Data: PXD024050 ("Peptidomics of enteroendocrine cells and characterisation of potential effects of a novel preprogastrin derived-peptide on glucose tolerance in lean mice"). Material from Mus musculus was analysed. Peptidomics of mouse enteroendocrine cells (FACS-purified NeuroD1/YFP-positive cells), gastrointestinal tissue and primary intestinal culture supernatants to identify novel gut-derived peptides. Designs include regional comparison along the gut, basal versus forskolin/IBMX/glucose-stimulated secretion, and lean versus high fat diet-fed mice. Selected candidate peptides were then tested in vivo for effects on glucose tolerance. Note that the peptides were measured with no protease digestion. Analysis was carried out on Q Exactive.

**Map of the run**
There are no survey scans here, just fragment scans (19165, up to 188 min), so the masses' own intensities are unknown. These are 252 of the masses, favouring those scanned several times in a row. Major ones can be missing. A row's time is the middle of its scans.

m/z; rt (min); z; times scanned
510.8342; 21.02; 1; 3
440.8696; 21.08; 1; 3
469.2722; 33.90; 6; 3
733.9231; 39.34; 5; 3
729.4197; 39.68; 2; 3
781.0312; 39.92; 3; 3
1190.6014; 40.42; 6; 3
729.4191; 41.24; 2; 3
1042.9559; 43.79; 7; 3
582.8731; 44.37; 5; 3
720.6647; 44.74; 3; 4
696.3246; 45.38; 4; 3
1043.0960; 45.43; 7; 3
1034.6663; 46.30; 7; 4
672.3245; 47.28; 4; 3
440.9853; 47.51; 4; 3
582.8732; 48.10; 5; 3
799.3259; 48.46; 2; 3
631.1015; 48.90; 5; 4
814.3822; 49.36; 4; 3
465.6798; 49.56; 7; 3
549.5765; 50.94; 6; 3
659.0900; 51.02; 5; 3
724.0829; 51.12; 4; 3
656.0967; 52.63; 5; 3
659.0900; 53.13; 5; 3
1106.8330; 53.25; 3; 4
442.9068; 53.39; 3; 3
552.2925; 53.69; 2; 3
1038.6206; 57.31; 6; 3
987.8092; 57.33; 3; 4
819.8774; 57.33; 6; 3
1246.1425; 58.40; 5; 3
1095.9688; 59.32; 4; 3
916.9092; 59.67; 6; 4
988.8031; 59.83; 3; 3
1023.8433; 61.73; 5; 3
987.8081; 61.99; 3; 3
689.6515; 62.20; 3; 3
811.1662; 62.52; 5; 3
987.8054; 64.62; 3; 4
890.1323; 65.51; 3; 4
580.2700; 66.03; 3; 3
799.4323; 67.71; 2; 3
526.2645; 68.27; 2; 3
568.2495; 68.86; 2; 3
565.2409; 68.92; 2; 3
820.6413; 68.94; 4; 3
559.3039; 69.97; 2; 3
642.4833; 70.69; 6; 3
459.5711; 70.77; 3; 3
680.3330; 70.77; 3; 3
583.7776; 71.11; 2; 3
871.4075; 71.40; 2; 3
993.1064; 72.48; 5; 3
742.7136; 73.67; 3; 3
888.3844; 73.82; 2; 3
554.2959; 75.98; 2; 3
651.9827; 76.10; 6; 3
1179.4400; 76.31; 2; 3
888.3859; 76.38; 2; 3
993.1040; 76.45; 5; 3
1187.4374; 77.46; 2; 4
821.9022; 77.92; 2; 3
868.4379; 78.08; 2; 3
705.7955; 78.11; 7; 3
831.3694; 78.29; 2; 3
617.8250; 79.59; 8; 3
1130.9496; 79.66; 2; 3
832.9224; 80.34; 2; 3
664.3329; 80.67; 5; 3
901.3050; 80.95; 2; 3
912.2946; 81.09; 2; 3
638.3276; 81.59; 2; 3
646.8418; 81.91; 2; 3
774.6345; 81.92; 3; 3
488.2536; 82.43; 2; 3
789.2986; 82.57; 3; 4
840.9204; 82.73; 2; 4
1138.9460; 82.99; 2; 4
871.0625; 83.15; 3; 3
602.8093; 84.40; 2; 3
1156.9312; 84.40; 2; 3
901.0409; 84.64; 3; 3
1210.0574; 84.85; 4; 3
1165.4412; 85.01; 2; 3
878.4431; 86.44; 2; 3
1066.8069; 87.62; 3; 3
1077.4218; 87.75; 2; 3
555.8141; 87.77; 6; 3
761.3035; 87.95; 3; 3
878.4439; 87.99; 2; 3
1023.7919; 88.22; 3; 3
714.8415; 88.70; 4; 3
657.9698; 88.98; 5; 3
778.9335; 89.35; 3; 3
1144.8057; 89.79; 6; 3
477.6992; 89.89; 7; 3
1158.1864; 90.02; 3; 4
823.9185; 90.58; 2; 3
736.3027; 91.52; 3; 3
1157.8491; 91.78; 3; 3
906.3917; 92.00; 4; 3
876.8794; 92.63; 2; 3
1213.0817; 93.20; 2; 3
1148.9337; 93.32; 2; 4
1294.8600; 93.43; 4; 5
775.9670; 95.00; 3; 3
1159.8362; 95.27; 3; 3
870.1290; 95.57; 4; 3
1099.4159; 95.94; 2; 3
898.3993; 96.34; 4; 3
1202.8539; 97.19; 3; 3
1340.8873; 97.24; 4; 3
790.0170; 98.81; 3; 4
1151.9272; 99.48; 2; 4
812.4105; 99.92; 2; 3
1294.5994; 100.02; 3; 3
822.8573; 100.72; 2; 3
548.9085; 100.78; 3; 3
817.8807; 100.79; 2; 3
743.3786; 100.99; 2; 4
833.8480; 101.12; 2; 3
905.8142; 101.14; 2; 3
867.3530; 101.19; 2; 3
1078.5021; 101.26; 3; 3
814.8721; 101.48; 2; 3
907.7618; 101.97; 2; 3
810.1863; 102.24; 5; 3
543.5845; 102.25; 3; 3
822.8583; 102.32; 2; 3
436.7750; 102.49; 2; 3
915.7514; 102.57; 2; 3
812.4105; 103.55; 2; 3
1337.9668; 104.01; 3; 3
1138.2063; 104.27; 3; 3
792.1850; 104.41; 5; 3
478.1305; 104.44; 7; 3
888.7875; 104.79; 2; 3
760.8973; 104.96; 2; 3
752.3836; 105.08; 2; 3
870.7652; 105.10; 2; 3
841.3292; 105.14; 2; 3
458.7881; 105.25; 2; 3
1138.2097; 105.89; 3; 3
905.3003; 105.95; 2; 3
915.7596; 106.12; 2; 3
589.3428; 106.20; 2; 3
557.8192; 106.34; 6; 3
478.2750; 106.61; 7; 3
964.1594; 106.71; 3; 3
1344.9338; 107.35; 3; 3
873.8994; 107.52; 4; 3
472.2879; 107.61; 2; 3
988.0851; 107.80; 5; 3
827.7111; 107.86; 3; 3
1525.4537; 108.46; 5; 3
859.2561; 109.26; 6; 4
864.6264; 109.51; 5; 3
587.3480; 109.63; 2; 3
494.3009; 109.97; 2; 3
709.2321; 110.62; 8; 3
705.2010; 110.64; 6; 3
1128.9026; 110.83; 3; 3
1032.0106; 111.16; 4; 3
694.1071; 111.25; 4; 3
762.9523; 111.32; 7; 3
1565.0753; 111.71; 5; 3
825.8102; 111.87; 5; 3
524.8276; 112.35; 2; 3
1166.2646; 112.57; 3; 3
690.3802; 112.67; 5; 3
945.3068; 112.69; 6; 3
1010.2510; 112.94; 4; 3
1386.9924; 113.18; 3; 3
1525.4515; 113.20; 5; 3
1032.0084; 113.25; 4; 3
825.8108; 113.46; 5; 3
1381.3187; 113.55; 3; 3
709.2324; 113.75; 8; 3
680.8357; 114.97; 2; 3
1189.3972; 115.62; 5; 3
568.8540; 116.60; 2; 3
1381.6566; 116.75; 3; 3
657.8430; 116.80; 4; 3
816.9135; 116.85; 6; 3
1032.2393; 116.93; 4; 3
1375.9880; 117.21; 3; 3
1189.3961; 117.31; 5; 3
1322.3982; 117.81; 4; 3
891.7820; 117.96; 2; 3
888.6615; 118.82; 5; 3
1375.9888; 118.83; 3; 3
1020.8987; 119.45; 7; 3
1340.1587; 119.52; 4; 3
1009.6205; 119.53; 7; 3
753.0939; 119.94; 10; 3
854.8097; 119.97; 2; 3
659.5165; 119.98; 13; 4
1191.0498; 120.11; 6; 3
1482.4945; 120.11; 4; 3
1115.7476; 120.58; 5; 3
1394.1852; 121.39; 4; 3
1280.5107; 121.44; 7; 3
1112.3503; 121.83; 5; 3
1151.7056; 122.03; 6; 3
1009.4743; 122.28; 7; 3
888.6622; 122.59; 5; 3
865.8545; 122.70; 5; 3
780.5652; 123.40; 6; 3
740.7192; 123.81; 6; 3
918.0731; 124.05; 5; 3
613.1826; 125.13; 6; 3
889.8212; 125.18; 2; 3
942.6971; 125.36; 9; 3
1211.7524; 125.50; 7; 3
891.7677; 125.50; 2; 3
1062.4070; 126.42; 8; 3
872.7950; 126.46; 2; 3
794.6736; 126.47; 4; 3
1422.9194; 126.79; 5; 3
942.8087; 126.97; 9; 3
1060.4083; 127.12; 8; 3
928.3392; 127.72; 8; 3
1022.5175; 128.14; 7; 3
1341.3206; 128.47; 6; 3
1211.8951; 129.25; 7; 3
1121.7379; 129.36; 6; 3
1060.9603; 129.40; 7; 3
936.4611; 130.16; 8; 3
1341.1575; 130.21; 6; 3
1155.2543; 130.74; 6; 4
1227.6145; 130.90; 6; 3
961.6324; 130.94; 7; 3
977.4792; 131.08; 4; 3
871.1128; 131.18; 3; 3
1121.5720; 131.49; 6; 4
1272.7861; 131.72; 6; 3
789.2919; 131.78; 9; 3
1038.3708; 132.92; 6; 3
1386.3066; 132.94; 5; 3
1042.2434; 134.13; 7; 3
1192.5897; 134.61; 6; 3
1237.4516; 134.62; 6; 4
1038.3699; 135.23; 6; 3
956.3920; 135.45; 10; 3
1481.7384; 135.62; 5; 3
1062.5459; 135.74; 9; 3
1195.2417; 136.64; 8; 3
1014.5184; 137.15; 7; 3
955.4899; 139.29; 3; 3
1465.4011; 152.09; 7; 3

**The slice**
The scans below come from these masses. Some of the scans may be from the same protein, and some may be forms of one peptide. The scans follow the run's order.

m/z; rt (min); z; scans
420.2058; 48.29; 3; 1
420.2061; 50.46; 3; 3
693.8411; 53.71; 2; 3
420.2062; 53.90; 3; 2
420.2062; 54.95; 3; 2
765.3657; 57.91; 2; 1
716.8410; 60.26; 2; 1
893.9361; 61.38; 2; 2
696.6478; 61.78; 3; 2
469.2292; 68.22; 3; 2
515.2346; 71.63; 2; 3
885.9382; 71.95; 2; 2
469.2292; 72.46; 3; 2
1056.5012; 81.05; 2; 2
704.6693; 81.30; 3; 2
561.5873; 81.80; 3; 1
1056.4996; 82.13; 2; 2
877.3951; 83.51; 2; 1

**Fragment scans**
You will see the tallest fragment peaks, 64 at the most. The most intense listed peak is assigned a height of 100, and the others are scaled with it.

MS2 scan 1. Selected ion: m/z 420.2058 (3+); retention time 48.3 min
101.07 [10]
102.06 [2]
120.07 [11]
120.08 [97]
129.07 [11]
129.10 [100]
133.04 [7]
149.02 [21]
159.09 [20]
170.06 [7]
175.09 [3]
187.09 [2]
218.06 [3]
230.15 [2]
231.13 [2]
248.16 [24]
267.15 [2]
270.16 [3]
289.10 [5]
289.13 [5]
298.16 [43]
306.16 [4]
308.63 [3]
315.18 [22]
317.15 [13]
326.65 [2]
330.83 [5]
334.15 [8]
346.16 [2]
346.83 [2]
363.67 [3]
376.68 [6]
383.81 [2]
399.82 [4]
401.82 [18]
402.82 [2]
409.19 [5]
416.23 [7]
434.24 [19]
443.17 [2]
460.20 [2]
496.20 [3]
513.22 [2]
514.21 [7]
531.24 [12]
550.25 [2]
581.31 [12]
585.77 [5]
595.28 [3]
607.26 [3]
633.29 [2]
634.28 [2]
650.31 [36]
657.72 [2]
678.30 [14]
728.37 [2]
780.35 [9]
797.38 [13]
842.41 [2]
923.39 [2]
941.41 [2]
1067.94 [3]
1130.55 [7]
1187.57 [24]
Top candidate: AGC[+57.0215]KNFFWKT (confidence 99%)
Protein: Somatostatin (Sst, P60041)
Annotated peaks:
101.07,a2
102.06,y1-H2O
120.07,y1
120.08,imm. F
129.07,b2
133.04,imm. C(cam)
159.09,imm. W
218.06,internal GC[+57.0215]
230.15,y2-H2O
231.13,y2-NH3
248.16,y2
289.10,b3
289.13,internal C[+57.0215]K
306.16,internal FW-CO
315.18,internal WK
334.15,internal FW
346.16,internal GC[+57.0215]K
409.19,internal NFF
416.23,y3-H2O
434.24,y3
460.20,internal GC[+57.0215]KN
513.22,b5-H2O
514.21,b5-NH3
531.24,b5
550.25,internal C[+57.0215]KNF
581.31,y4
585.77,y9-NH3^2+
650.31,a6
678.30,b6
728.37,y5
1130.55,y8
1187.57,y9

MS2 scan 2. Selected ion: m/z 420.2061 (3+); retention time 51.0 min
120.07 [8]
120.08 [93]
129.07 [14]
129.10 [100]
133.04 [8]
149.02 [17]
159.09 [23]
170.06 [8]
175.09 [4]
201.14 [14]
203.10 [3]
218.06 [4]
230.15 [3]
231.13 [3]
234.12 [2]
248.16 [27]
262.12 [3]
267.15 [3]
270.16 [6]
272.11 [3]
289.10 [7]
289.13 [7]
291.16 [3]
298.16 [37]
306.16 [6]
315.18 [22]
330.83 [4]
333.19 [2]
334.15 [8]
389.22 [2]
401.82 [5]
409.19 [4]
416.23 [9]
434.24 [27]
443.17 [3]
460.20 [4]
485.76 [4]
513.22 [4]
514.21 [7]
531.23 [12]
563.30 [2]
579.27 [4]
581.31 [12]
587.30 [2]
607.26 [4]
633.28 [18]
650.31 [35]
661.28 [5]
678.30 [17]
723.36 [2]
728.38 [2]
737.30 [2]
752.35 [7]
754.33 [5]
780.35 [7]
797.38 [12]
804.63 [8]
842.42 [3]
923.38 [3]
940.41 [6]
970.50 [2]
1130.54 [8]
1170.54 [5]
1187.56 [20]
The same precursor as scan 1, but 3 min later. Shared peaks include scan 1's b6, y1, y2, y3, y4, y5, y8 and y9.
Top candidate: AGC[+57.0215]KNFFWKT (confidence 99%)
Protein: Somatostatin (Sst, P60041)
Annotated peaks:
120.07,y1
120.08,imm. F
129.07,b2
133.04,imm. C(cam)
159.09,imm. W
218.06,internal GC[+57.0215]
230.15,y2-H2O
231.13,y2-NH3
234.12,internal NF-CO
248.16,y2
262.12,internal NF
289.10,b3
289.13,internal C[+57.0215]K
291.16,y4^2+
306.16,internal FW-CO
315.18,internal WK
334.15,internal FW
409.19,internal NFF
416.23,y3-H2O
434.24,y3
460.20,internal GC[+57.0215]KN
485.76,y7^2+
513.22,b5-H2O
514.21,b5-NH3
531.23,b5
563.30,y4-H2O
581.31,y4
650.31,a6
661.28,b6-NH3
678.30,b6
728.38,y5
842.42,y6
1130.54,y8
1170.54,y9-NH3
1187.56,y9

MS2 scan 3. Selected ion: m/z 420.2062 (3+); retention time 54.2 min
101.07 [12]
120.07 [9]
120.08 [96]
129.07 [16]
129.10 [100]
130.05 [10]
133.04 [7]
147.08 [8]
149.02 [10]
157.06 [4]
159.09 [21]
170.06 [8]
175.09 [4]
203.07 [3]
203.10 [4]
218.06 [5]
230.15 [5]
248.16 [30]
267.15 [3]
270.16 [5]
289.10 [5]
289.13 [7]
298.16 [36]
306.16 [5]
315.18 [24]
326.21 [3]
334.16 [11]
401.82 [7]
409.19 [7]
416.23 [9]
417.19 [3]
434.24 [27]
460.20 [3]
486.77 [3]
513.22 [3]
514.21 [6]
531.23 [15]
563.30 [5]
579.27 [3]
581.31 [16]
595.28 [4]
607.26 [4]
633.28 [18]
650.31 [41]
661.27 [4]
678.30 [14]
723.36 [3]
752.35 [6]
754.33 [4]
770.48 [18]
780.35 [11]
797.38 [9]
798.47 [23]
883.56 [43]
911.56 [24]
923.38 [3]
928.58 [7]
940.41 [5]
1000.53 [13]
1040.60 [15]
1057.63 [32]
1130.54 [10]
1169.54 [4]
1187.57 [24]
The same precursor as scan 2, but 3 min later. The peaks in common include that scan's b5, b6, y1, y2, y3, y4, y8 and y9.
Top candidate: AGC[+57.0215]KNFFWKT (confidence 99%)
Protein: Somatostatin (Sst, P60041)
Annotated peaks:
101.07,a2
120.07,y1
120.08,imm. F
129.07,b2
133.04,imm. C(cam)
159.09,imm. W
230.15,y2-H2O
248.16,y2
289.10,b3
409.19,internal NFF
416.23,y3-H2O
417.19,b4
434.24,y3
460.20,internal GC[+57.0215]KN
513.22,b5-H2O
514.21,b5-NH3
531.23,b5
563.30,y4-H2O
581.31,y4
650.31,a6
661.27,b6-NH3
678.30,b6
1130.54,y8
1187.57,y9

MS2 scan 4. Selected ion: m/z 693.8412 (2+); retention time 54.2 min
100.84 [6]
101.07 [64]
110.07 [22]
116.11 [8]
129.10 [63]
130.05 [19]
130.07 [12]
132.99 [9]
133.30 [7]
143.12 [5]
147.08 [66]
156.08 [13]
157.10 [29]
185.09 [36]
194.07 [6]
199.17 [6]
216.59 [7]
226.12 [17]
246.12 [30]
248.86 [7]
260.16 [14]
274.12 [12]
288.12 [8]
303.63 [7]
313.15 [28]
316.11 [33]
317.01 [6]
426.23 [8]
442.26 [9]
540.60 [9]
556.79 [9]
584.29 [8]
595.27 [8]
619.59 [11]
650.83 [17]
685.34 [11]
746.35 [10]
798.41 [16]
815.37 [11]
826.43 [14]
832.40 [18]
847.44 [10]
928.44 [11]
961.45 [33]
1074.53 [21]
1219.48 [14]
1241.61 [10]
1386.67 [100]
Top candidate: SPQLEDEAKELQ (confidence 99%)
Protein: Proenkephalin-A (Penk, P22005)
Annotated peaks:
101.07,imm. Q
130.05,y1-NH3
147.08,y1
157.10,a2
185.09,b2
260.16,y2
313.15,b3
316.11,internal DEA
426.23,b4
442.26,internal AKEL
685.34,p-NH3^2+
815.37,y7-NH3
832.40,y7
961.45,y8
1074.53,y9
1386.67,p

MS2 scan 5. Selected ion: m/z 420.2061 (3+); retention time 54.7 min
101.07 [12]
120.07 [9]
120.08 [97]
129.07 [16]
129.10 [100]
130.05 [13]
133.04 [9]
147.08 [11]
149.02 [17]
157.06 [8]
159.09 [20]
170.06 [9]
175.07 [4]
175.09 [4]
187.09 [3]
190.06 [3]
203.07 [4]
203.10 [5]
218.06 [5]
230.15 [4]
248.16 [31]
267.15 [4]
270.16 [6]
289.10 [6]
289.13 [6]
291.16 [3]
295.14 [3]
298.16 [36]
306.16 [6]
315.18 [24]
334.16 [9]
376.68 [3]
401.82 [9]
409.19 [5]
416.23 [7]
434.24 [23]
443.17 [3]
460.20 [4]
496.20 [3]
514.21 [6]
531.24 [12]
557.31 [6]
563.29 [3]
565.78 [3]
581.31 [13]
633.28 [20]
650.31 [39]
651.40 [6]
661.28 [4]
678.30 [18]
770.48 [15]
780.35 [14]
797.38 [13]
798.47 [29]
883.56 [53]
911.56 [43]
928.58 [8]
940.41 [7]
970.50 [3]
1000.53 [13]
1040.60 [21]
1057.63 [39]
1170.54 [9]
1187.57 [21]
The same precursor as scan 2, but 4 min later. The peaks in common include scan 2's b5, b6, y1, y2, y3, y4, y4^2+ and y9.
Top candidate: AGC[+57.0215]KNFFWKT (confidence 99%)
Protein: Somatostatin (Sst, P60041)
Annotated peaks:
120.07,y1
120.08,imm. F
129.07,b2
133.04,imm. C(cam)
159.09,imm. W
230.15,y2-H2O
248.16,y2
289.10,b3
291.16,y4^2+
409.19,internal NFF
416.23,y3-H2O
434.24,y3
460.20,internal GC[+57.0215]KN
514.21,b5-NH3
531.24,b5
563.29,y4-H2O
565.78,y8^2+
581.31,y4
650.31,a6
661.28,b6-NH3
678.30,b6
1170.54,y9-NH3
1187.57,y9

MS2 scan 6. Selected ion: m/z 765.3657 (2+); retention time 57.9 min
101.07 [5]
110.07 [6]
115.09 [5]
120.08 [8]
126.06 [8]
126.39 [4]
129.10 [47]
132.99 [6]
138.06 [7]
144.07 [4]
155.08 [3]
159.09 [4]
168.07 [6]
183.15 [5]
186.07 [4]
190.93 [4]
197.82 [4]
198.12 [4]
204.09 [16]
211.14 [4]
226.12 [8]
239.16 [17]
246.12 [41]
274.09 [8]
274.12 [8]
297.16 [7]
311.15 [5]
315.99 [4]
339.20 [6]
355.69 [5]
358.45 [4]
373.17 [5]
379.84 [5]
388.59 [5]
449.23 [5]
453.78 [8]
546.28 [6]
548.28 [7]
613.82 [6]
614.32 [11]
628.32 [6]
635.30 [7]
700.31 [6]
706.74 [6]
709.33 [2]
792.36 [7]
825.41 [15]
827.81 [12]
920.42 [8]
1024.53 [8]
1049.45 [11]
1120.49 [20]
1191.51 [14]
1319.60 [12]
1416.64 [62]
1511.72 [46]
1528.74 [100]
Top candidate: LPQAAEQDEMRLE (confidence 99%)
Protein: Somatostatin (Sst, P60041)
Annotated peaks:
101.07,imm. Q
183.15,a2
211.14,b2
297.16,internal PQA
339.20,b3
548.28,y4
635.30,b11^2+
700.31,y12-NH3^2+
792.36,y6
920.42,y7
1049.45,y8
1120.49,y9
1191.51,y10
1319.60,y11
1416.64,y12

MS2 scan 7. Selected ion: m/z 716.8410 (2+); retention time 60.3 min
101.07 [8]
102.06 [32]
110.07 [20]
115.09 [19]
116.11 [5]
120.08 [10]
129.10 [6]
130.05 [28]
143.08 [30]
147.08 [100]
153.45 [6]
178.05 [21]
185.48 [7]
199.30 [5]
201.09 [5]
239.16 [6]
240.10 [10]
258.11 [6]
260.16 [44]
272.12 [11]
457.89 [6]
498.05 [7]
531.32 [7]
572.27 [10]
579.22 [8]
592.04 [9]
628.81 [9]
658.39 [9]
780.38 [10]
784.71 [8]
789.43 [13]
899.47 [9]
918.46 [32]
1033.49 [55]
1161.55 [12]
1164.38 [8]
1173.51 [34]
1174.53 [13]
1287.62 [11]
Top candidate: AAEQDEMRLELQ (confidence 99%)
Protein: Somatostatin (Sst, P60041)
Annotated peaks:
101.07,imm. Q
102.06,imm. E
115.09,a2
130.05,y1-NH3
143.08,b2
147.08,y1
201.09,internal AE
240.10,internal EQ-H2O
258.11,internal EQ
260.16,y2
272.12,b3
572.27,y9-H2O^2+
658.39,y5
789.43,y6
918.46,y7
1033.49,y8
1161.55,y9
1173.51,b10

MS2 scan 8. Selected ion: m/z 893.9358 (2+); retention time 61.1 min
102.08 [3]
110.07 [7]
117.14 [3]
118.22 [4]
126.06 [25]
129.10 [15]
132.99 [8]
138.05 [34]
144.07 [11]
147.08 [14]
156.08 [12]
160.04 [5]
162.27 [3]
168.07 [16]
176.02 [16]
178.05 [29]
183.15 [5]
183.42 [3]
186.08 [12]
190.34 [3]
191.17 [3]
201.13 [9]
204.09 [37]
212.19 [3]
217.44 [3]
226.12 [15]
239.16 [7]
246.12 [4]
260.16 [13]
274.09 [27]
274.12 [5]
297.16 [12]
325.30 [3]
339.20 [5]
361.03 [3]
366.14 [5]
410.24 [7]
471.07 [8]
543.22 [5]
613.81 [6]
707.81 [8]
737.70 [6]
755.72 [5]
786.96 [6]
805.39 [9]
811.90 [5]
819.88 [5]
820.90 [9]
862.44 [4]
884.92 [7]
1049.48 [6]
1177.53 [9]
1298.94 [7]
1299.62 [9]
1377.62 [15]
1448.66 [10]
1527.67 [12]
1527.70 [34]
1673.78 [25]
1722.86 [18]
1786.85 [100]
Compared with scan 6, this peptide measures about 257.14 Da heavier. The peaks in common include that scan's b3. Moved by the same mass: scan 6's y6 to 1049.48 (y8 here), y9 to 1377.62 (y11 here), y10 to 1448.66 (y12 here), y12 to 1673.78 (y14 here).
Top candidate: LPQAAEQDEM[+15.9949]RLELQ (confidence 99%)
Protein: Somatostatin (Sst, P60041)
Annotated peaks:
147.08,y1
183.15,a2
260.16,y2
297.16,internal PQA
339.20,b3
410.24,b4
811.90,b14-H2O^2+
820.90,b14^2+
884.92,p-H2O^2+
1049.48,y8
1177.53,y9
1377.62,y11
1448.66,y12
1527.70,b13
1673.78,y14
1786.85,p

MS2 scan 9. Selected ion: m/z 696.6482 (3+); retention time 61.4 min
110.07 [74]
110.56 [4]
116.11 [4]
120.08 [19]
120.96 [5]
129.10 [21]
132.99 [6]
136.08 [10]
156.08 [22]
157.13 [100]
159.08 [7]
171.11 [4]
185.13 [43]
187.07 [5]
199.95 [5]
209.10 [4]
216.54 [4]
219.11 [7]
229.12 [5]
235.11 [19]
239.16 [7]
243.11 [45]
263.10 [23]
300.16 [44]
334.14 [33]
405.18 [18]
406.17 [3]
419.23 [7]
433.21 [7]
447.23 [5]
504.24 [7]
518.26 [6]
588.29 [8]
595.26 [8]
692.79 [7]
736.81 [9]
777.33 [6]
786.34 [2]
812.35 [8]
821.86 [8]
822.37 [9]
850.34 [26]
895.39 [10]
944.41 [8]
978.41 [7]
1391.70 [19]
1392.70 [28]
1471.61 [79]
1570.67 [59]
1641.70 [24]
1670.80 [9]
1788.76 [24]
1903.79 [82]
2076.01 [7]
Top candidate: ALDFAVSEYNKGSNDAYHS (confidence 99%)
Protein: Cystatin-C (Cst3, P21460)
Annotated peaks:
110.07,imm. H
120.08,imm. F
136.08,imm. Y
157.13,a2
159.08,internal DA-CO
171.11,internal AV
185.13,b2
187.07,internal DA
219.11,internal FA
229.12,internal LD
235.11,internal AY
243.11,y2
263.10,internal DF
300.16,b3
334.14,internal DFA
406.17,y3
419.23,a4
433.21,internal DFAV
447.23,b4
518.26,b5
692.79,y12^2+
777.33,y14-NH3^2+
812.35,y15-H2O^2+
850.34,y8
978.41,y9
1471.61,y13
1570.67,y14
1641.70,y15
1788.76,y16
1903.79,y17

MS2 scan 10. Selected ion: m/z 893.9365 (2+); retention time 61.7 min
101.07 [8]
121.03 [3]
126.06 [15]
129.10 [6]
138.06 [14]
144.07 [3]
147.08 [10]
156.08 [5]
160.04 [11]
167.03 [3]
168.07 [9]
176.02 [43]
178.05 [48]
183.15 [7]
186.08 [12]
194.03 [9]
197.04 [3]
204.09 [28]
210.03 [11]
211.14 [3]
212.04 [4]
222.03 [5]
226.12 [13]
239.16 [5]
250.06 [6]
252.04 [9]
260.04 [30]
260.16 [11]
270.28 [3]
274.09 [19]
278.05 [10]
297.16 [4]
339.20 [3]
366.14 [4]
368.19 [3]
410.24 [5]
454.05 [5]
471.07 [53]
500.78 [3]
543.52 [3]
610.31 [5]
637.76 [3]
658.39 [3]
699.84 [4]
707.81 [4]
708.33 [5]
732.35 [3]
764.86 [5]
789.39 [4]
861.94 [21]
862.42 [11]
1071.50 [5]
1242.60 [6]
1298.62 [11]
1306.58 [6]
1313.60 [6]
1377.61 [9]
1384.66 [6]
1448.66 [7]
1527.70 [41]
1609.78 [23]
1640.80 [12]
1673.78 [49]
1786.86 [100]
Same precursor as scan 8. The peaks in common include scan 8's b3, b4, b13, y1, y2, y11, y12 and y14.
Top candidate: LPQAAEQDEM[+15.9949]RLELQ (confidence 99%)
Protein: Somatostatin (Sst, P60041)
Annotated peaks:
101.07,imm. Q
147.08,y1
183.15,a2
211.14,b2
260.16,y2
339.20,b3
368.19,internal PQAA
410.24,b4
610.31,b6
658.39,y5
699.84,b12^2+
1242.60,y10-CH4SO
1306.58,y10
1377.61,y11
1384.66,y12-CH4SO
1448.66,y12
1527.70,b13
1609.78,y14-CH4SO
1640.80,b14
1673.78,y14
1786.86,p

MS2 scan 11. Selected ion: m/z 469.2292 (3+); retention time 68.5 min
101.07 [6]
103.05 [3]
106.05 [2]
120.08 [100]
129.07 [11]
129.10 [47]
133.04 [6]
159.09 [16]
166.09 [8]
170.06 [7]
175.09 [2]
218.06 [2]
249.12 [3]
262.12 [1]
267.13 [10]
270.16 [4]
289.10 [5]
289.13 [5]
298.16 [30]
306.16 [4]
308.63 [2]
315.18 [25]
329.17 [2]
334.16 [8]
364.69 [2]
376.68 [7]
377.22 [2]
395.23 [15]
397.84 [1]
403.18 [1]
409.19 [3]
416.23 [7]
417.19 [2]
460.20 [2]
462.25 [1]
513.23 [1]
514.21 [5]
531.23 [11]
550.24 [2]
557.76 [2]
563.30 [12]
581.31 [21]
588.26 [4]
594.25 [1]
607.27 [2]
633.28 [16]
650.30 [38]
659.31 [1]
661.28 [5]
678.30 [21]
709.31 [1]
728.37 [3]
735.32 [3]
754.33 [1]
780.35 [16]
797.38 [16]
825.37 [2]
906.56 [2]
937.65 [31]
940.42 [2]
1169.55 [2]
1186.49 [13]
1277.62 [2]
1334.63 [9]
Relative to scan 3, this peptide measures about 147.07 Da heavier. Recurring here: scan 3's b2, b3, b4, b5 and b6. Shifted by that mass: that scan's y1 to 267.13 (y2 here), y2 to 395.23 (y3 here), y3 to 581.31 (y4 here), y4 to 728.37 (y5 here), y8 to 1277.62 (y9 here).
Top candidate: AGC[+57.0215]KNFFWKTF (confidence 99%)
Protein: Somatostatin (Sst, P60041)
Annotated peaks:
101.07,a2
120.08,imm. F
129.07,b2
133.04,imm. C(cam)
159.09,imm. W
166.09,y1
218.06,internal GC[+57.0215]
249.12,y2-H2O
262.12,internal NF
267.13,y2
289.10,b3
289.13,internal C[+57.0215]K
306.16,internal FW-CO
315.18,internal WK
334.16,internal FW
364.69,y5^2+
377.22,y3-H2O
395.23,y3
403.18,internal C[+57.0215]KN
409.19,internal NFF
416.23,internal WKT
417.19,b4
460.20,internal GC[+57.0215]KN
462.25,internal FWK
513.23,b5-H2O
514.21,b5-NH3
531.23,b5
550.24,internal C[+57.0215]KNF
563.30,y4-H2O
581.31,y4
659.31,y10-NH3^2+
661.28,b6-NH3
678.30,b6
728.37,y5
797.38,a7
825.37,b7
1277.62,y9
1334.63,y10

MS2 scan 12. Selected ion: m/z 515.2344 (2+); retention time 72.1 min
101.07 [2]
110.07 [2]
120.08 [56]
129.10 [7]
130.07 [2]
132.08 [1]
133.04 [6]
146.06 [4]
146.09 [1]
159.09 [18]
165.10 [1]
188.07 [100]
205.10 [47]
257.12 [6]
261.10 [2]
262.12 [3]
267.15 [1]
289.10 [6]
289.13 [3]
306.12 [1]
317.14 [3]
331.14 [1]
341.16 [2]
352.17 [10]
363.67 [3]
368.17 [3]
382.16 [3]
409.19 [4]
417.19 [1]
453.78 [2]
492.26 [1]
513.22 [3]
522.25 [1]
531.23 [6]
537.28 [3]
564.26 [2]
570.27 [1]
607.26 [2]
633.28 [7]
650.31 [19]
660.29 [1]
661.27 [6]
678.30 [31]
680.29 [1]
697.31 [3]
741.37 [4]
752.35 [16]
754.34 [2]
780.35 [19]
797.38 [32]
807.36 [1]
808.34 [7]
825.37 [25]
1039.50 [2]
Against scan 1, the neutral mass is about 229.14 Da lighter. Recurring here: scan 1's b3, b5 and b6. Shifted by that mass: scan 1's y3 to 205.10 (y1 here), y4 to 352.17 (y2 here).
Top candidate: AGC[+57.0215]KNFFW (confidence 90%)
Protein: Somatostatin (Sst, P60041)
Annotated peaks:
101.07,a2
120.08,imm. F
133.04,imm. C(cam)
159.09,imm. W
205.10,y1
261.10,a3
262.12,internal NF
289.10,b3
289.13,internal C[+57.0215]K
331.14,b6-NH3^2+
352.17,y2
409.19,internal NFF
417.19,b4
513.22,b5-H2O
531.23,b5
537.28,internal KNFF
650.31,a6
660.29,b6-H2O
661.27,b6-NH3
678.30,b6
741.37,y5
797.38,a7
807.36,b7-H2O
808.34,b7-NH3
825.37,b7

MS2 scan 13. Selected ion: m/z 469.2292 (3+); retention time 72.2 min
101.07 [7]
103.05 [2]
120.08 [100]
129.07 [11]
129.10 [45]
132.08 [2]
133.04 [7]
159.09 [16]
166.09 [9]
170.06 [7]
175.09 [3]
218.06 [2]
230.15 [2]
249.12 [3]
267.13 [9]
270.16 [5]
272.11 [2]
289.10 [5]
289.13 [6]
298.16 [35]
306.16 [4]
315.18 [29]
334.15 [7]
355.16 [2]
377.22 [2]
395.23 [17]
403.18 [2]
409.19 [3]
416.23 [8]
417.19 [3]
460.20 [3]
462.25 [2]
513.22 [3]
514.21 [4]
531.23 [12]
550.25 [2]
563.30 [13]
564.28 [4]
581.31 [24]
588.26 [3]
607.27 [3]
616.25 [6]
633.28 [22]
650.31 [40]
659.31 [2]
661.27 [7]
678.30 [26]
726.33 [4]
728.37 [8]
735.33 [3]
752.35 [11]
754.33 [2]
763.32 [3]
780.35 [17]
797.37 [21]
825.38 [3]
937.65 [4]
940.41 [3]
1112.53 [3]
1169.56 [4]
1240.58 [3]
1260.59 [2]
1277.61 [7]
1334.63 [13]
Same precursor as scan 11, but 4 min later. Shared peaks include that scan's b7, y1, y2, y3, y4, y5, y9 and y10.
Top candidate: AGC[+57.0215]KNFFWKTF (confidence 99%)
Protein: Somatostatin (Sst, P60041)
Annotated peaks:
101.07,a2
120.08,imm. F
129.07,b2
133.04,imm. C(cam)
159.09,imm. W
166.09,y1
218.06,internal GC[+57.0215]
230.15,internal KT
249.12,y2-H2O
267.13,y2
289.10,b3
289.13,internal C[+57.0215]K
306.16,internal FW-CO
315.18,internal WK
334.15,internal FW
377.22,y3-H2O
395.23,y3
403.18,internal C[+57.0215]KN
409.19,internal NFF
416.23,internal WKT
417.19,b4
460.20,internal GC[+57.0215]KN
462.25,internal FWK
513.22,b5-H2O
514.21,b5-NH3
531.23,b5
550.25,internal C[+57.0215]KNF
563.30,y4-H2O
564.28,y4-NH3
581.31,y4
650.31,a6
659.31,y10-NH3^2+
661.27,b6-NH3
678.30,b6
728.37,y5
797.37,a7
825.38,b7
1240.58,b10
1260.59,y9-NH3
1277.61,y9
1334.63,y10

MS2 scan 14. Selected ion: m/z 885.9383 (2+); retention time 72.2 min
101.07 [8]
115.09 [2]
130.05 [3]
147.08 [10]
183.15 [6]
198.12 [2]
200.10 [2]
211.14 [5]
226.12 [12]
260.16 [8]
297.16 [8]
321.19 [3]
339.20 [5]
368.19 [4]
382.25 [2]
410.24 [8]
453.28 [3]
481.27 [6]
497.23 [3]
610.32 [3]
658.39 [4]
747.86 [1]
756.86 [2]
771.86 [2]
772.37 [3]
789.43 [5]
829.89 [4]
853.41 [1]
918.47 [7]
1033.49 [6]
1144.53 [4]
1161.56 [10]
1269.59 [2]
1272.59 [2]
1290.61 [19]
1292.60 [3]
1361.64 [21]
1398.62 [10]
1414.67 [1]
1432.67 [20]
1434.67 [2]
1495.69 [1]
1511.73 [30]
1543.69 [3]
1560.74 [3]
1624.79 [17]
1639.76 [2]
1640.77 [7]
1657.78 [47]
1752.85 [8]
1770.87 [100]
Against scan 8, this peptide measures about 15.99 Da lighter. Shared peaks include that scan's b3, b4, y1 and y2. Shifted by that mass: scan 8's b13 to 1511.73, y8 to 1033.49, y9 to 1161.56, y11 to 1361.64, y12 to 1432.67.
Top candidate: LPQAAEQDEMRLELQ (confidence 99%)
Protein: Somatostatin (Sst, P60041)
Annotated peaks:
130.05,y1-NH3
147.08,y1
183.15,a2
198.12,internal PQ-CO
200.10,internal QA
211.14,b2
226.12,internal PQ
260.16,y2
297.16,internal PQA
321.19,b3-H2O
339.20,b3
368.19,internal PQAA
382.25,a4
410.24,b4
453.28,a5
481.27,b5
497.23,internal PQAAE
610.32,b6
658.39,y5
747.86,b13-NH3^2+
771.86,y13-H2O^2+
772.37,y13-NH3^2+
789.43,y6
853.41,b8
918.47,y7
1033.49,y8
1144.53,y9-NH3
1161.56,y9
1269.59,b11
1272.59,y10-H2O
1290.61,y10
1361.64,y11
1414.67,y12-H2O
1432.67,y12
1511.73,b13
1543.69,y13-NH3
1560.74,y13
1624.79,b14
1639.76,y14-H2O
1640.77,y14-NH3
1657.78,y14
1770.87,p

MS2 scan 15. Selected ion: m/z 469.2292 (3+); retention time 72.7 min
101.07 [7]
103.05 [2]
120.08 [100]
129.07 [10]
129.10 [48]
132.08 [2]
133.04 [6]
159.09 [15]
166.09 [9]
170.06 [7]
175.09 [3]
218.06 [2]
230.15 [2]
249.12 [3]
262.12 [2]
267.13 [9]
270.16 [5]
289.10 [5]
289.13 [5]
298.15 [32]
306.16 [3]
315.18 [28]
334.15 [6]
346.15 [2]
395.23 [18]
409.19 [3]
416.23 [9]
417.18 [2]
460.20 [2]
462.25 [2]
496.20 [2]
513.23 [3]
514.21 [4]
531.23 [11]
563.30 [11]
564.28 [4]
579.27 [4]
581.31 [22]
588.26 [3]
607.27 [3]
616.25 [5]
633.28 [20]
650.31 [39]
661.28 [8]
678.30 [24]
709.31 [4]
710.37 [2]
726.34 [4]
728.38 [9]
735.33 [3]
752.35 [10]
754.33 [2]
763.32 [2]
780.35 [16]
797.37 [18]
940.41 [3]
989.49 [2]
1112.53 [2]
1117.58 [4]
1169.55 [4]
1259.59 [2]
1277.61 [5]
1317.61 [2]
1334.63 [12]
Same precursor as scan 11, but 4 min later. Shared peaks include scan 11's b6, y1, y2, y3, y4, y5, y9 and y10.
Top candidate: AGC[+57.0215]KNFFWKTF (confidence 99%)
Protein: Somatostatin (Sst, P60041)
Annotated peaks:
101.07,a2
120.08,imm. F
129.07,b2
133.04,imm. C(cam)
159.09,imm. W
166.09,y1
218.06,internal GC[+57.0215]
230.15,internal KT
249.12,y2-H2O
262.12,internal NF
267.13,y2
289.10,b3
289.13,internal C[+57.0215]K
306.16,internal FW-CO
315.18,internal WK
334.15,internal FW
346.15,internal GC[+57.0215]K
395.23,y3
409.19,internal NFF
416.23,internal WKT
460.20,internal GC[+57.0215]KN
462.25,internal FWK
513.23,b5-H2O
514.21,b5-NH3
531.23,b5
563.30,y4-H2O
564.28,y4-NH3
581.31,y4
650.31,a6
661.28,b6-NH3
678.30,b6
710.37,y5-H2O
728.38,y5
989.49,y7
1117.58,y8
1277.61,y9
1317.61,y10-NH3
1334.63,y10

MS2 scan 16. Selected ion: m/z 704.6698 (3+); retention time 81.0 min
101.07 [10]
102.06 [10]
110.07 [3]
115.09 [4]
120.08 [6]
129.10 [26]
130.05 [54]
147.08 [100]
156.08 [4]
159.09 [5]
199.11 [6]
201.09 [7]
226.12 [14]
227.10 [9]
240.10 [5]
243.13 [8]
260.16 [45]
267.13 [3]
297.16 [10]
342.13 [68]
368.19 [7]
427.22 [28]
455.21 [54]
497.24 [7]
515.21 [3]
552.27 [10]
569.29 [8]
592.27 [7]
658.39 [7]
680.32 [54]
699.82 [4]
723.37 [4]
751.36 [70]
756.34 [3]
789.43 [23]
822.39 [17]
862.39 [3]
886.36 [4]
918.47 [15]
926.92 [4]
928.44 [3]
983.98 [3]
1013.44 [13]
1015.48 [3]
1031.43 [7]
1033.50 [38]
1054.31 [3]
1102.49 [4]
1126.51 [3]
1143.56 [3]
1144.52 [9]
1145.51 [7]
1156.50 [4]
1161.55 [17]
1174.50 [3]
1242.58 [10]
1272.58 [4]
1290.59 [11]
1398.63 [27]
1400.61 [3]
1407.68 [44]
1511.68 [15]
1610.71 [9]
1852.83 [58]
Compared with scan 14, the neutral mass is about 341.13 Da heavier. Shared peaks include scan 14's y1, y2, y5, y6, y7, y8, y9 and y10. Moved by the same mass: that scan's b2 to 552.27 (b5 here), b3 to 680.32 (b6 here), b4 to 751.36 (b7 here), b5 to 822.39 (b8 here), b11 to 1610.71 (b14 here).
Top candidate: PEDLPQAAEQDEMRLELQ (confidence 99%)
Protein: Somatostatin (Sst, P60041)
Annotated peaks:
101.07,imm. Q
102.06,imm. E
130.05,y1-NH3
147.08,y1
199.11,a2
201.09,internal AE
226.12,internal PQ
227.10,b2
243.13,y2-NH3
260.16,y2
297.16,internal PQA
342.13,b3
368.19,internal PQAA
427.22,a4
455.21,b4
497.24,internal PQAAE
552.27,b5
658.39,y5
680.32,b6
751.36,b7
789.43,y6
822.39,b8
862.39,b15^2+
918.47,y7
926.92,b16^2+
1015.48,y8-H2O
1033.50,y8
1143.56,y9-H2O
1144.52,y9-NH3
1161.55,y9
1272.58,y10-H2O
1290.59,y10
1610.71,b14
1852.83,b16

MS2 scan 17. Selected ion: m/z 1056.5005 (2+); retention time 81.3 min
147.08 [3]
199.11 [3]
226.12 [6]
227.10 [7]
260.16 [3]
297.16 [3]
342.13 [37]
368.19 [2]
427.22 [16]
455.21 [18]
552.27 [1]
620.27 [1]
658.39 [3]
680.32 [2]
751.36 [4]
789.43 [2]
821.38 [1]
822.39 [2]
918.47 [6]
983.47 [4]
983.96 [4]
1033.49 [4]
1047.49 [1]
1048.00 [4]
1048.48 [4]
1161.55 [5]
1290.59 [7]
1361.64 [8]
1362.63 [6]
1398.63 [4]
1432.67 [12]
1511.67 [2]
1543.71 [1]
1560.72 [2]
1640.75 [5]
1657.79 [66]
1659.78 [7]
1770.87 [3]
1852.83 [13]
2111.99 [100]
Same neutral mass as scan 16, in a different charge state and at about the same time. Recurring here: scan 16's y1, y2, y5, y6, y7, y8, y9 and y10.
Top candidate: PEDLPQAAEQDEMRLELQ (confidence 99%)
Protein: Somatostatin (Sst, P60041)
Annotated peaks:
147.08,y1
199.11,a2
226.12,internal PQ
227.10,b2
260.16,y2
297.16,internal PQA
342.13,b3
368.19,internal PQAA
427.22,a4
455.21,b4
552.27,b5
658.39,y5
680.32,b6
751.36,b7
789.43,y6
822.39,b8
918.47,y7
983.47,b17^2+
1033.49,y8
1047.49,p-H2O^2+
1048.00,p-NH3^2+
1161.55,y9
1290.59,y10
1361.64,y11
1432.67,y12
1543.71,y13-NH3
1560.72,y13
1640.75,y14-NH3
1657.79,y14
1770.87,y15
1852.83,b16
2111.99,p

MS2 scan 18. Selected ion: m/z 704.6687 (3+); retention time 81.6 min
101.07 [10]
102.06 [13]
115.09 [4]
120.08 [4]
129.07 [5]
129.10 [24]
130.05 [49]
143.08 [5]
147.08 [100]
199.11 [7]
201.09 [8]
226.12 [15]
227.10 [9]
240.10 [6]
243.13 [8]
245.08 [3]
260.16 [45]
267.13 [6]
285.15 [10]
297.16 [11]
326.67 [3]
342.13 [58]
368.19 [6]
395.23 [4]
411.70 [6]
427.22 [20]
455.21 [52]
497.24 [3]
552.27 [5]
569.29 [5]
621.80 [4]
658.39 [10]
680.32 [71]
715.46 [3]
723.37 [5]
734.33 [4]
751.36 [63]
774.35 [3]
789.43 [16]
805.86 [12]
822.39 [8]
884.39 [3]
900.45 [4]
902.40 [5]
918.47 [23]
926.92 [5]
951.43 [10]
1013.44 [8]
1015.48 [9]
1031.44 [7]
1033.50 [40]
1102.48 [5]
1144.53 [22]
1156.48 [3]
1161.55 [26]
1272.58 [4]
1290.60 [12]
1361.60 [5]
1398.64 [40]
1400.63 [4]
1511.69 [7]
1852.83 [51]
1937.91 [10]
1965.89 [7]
Same neutral mass as scan 17, at another charge and at about the same time. Recurring here: that scan's y1, y2, y5, y6, y7, y8, y9 and y10.
Top candidate: PEDLPQAAEQDEMRLELQ (confidence 99%)
Protein: Somatostatin (Sst, P60041)
Annotated peaks:
101.07,imm. Q
102.06,imm. E
115.09,internal AA-CO
129.07,y1-H2O
130.05,y1-NH3
143.08,internal AA
147.08,y1
199.11,a2
201.09,internal AE
226.12,internal PQ
227.10,b2
243.13,y2-NH3
245.08,internal ED
260.16,y2
297.16,internal PQA
342.13,b3
368.19,internal PQAA
427.22,a4
455.21,b4
552.27,b5
658.39,y5
680.32,b6
723.37,a7
734.33,b7-NH3
751.36,b7
789.43,y6
805.86,b14^2+
822.39,b8
900.45,y7-H2O
918.47,y7
926.92,b16^2+
951.43,b9
1015.48,y8-H2O
1033.50,y8
1144.53,y9-NH3
1161.55,y9
1272.58,y10-H2O
1290.60,y10
1852.83,b16

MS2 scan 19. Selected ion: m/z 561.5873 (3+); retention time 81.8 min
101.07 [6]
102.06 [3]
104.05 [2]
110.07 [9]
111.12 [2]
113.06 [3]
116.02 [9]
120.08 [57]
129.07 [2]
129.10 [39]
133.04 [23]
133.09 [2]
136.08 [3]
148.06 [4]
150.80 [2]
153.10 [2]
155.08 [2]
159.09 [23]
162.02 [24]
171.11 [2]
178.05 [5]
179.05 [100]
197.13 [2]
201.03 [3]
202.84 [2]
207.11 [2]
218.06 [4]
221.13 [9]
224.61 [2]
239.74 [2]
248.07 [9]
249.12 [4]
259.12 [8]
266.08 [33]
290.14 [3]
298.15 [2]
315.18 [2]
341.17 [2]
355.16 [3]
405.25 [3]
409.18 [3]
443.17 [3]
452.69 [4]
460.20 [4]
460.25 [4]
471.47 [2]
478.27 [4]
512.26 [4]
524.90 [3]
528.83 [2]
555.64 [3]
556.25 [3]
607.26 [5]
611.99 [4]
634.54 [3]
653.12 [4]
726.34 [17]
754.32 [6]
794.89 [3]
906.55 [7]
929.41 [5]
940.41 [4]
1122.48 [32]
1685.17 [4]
Top candidate: GC[+57.0215]KNFFWKTFTSC[+57.0215] (confidence 99%)
Protein: Somatostatin (Sst, P60041)
Annotated peaks:
120.08,imm. F
133.04,imm. C(cam)
159.09,imm. W
179.05,y1
218.06,b2
221.13,internal TF-CO
248.07,y2-H2O
249.12,internal TF
266.08,y2
315.18,internal WK
409.18,internal NFF
443.17,b4-NH3
460.20,b4
478.27,internal KTFT
607.26,b5
726.34,a6
754.32,b6
929.41,y7
940.41,b7

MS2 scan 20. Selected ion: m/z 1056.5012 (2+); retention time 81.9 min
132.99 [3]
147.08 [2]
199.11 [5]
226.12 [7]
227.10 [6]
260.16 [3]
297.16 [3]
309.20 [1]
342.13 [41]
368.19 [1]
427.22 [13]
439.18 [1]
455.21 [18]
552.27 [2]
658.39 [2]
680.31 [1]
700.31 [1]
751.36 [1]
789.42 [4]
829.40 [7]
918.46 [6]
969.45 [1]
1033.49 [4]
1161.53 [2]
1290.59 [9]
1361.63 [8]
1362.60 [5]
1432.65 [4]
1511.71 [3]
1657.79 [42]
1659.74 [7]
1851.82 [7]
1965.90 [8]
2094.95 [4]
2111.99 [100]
The same neutral mass as scan 16, at another charge. The peaks in common include that scan's b7, y1, y2, y5, y6, y7, y8 and y10.
Top candidate: PEDLPQAAEQDEMRLELQ (confidence 99%)
Protein: Somatostatin (Sst, P60041)
Annotated peaks:
147.08,y1
199.11,a2
226.12,internal PQ
227.10,b2
260.16,y2
297.16,internal PQA
342.13,b3
368.19,internal PQAA
427.22,a4
455.21,b4
552.27,b5
658.39,y5
680.31,b6
751.36,b7
789.42,y6
829.40,y14^2+
918.46,y7
1033.49,y8
1290.59,y10
1361.63,y11
1432.65,y12
1657.79,y14
1965.90,b17
2111.99,p

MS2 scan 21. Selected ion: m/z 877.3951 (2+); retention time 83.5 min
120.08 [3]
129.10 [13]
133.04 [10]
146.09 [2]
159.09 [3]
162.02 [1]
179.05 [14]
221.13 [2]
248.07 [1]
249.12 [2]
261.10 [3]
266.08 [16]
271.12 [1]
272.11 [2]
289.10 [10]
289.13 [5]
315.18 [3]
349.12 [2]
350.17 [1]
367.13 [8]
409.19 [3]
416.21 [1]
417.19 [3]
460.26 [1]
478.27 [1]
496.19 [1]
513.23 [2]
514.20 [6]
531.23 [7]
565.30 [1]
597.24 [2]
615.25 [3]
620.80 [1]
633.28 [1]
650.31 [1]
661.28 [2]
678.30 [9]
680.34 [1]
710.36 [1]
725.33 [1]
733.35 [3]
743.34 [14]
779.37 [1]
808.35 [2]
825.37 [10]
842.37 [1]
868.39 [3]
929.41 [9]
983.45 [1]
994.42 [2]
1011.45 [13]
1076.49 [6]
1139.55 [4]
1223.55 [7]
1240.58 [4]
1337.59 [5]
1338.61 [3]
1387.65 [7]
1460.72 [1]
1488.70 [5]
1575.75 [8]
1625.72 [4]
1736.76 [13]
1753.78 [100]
Relative to scan 19, this peptide measures about 71.04 Da heavier. Shared peaks include scan 19's y1, y2 and y7. Moved by the same mass: scan 19's b2 to 289.10 (b3 here), b4 to 531.23 (b5 here), b5 to 678.30 (b6 here), b6 to 825.37 (b7 here), b7 to 1011.45 (b8 here).
Top candidate: AGC[+57.0215]KNFFWKTFTSC[+57.0215] (confidence 99%)
Protein: Somatostatin (Sst, P60041)
Annotated peaks:
120.08,imm. F
133.04,imm. C(cam)
159.09,imm. W
179.05,y1
221.13,internal TF-CO
248.07,y2-H2O
249.12,internal TF
261.10,a3
266.08,y2
289.10,b3
289.13,internal C[+57.0215]K
315.18,internal WK
349.12,y3-H2O
350.17,internal TFT
367.13,y3
409.19,internal NFF
417.19,b4
478.27,internal KTFT
496.19,y4-H2O
513.23,b5-H2O
514.20,y4
531.23,b5
597.24,y5-H2O
615.25,y5
620.80,b10^2+
650.31,a6
661.28,b6-NH3
678.30,b6
725.33,y6-H2O
733.35,y11^2+
743.34,y6
779.37,b13-H2O^2+
808.35,b7-NH3
825.37,b7
868.39,p-H2O^2+
929.41,y7
994.42,b8-NH3
1011.45,b8
1076.49,y8
1139.55,b9
1223.55,y9
1240.58,b10
1337.59,y10
1387.65,b11
1460.72,a12
1488.70,b12
1575.75,b13
1625.72,y12
1753.78,p

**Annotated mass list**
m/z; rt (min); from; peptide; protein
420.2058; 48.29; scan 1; AGC[+57.0215]KNFFWKT; Sst
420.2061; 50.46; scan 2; AGC[+57.0215]KNFFWKT; Sst
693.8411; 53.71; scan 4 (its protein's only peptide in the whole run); SPQLEDEAKELQ; Penk (rests on one peptide)
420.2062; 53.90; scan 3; AGC[+57.0215]KNFFWKT; Sst
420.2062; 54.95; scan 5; AGC[+57.0215]KNFFWKT; Sst
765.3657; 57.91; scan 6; LPQAAEQDEMRLE; Sst
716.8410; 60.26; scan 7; AAEQDEMRLELQ; Sst
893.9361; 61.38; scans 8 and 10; LPQAAEQDEM[+15.9949]RLELQ; Sst
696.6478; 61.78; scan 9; ALDFAVSEYNKGSNDAYHS; Cst3
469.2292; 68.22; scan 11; AGC[+57.0215]KNFFWKTF; Sst
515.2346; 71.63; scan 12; AGC[+57.0215]KNFFW; Sst
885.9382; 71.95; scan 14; LPQAAEQDEMRLELQ; Sst
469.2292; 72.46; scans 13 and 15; AGC[+57.0215]KNFFWKTF; Sst
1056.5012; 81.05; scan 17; PEDLPQAAEQDEMRLELQ; Sst
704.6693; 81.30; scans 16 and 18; PEDLPQAAEQDEMRLELQ; Sst
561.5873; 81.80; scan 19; GC[+57.0215]KNFFWKTFTSC[+57.0215]; Sst
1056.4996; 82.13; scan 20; PEDLPQAAEQDEMRLELQ; Sst
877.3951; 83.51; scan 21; AGC[+57.0215]KNFFWKTFTSC[+57.0215]; Sst

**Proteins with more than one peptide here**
- Scans 1, 2, 3, 5, 6, 7, 8, 10, 11, 12, 13, 14, 15, 16, 17, 18, 19, 20 and 21: 9 peptides of Somatostatin (Sst, P60041). These scans cover residues 70-87 and 103-116 of its 116 residues.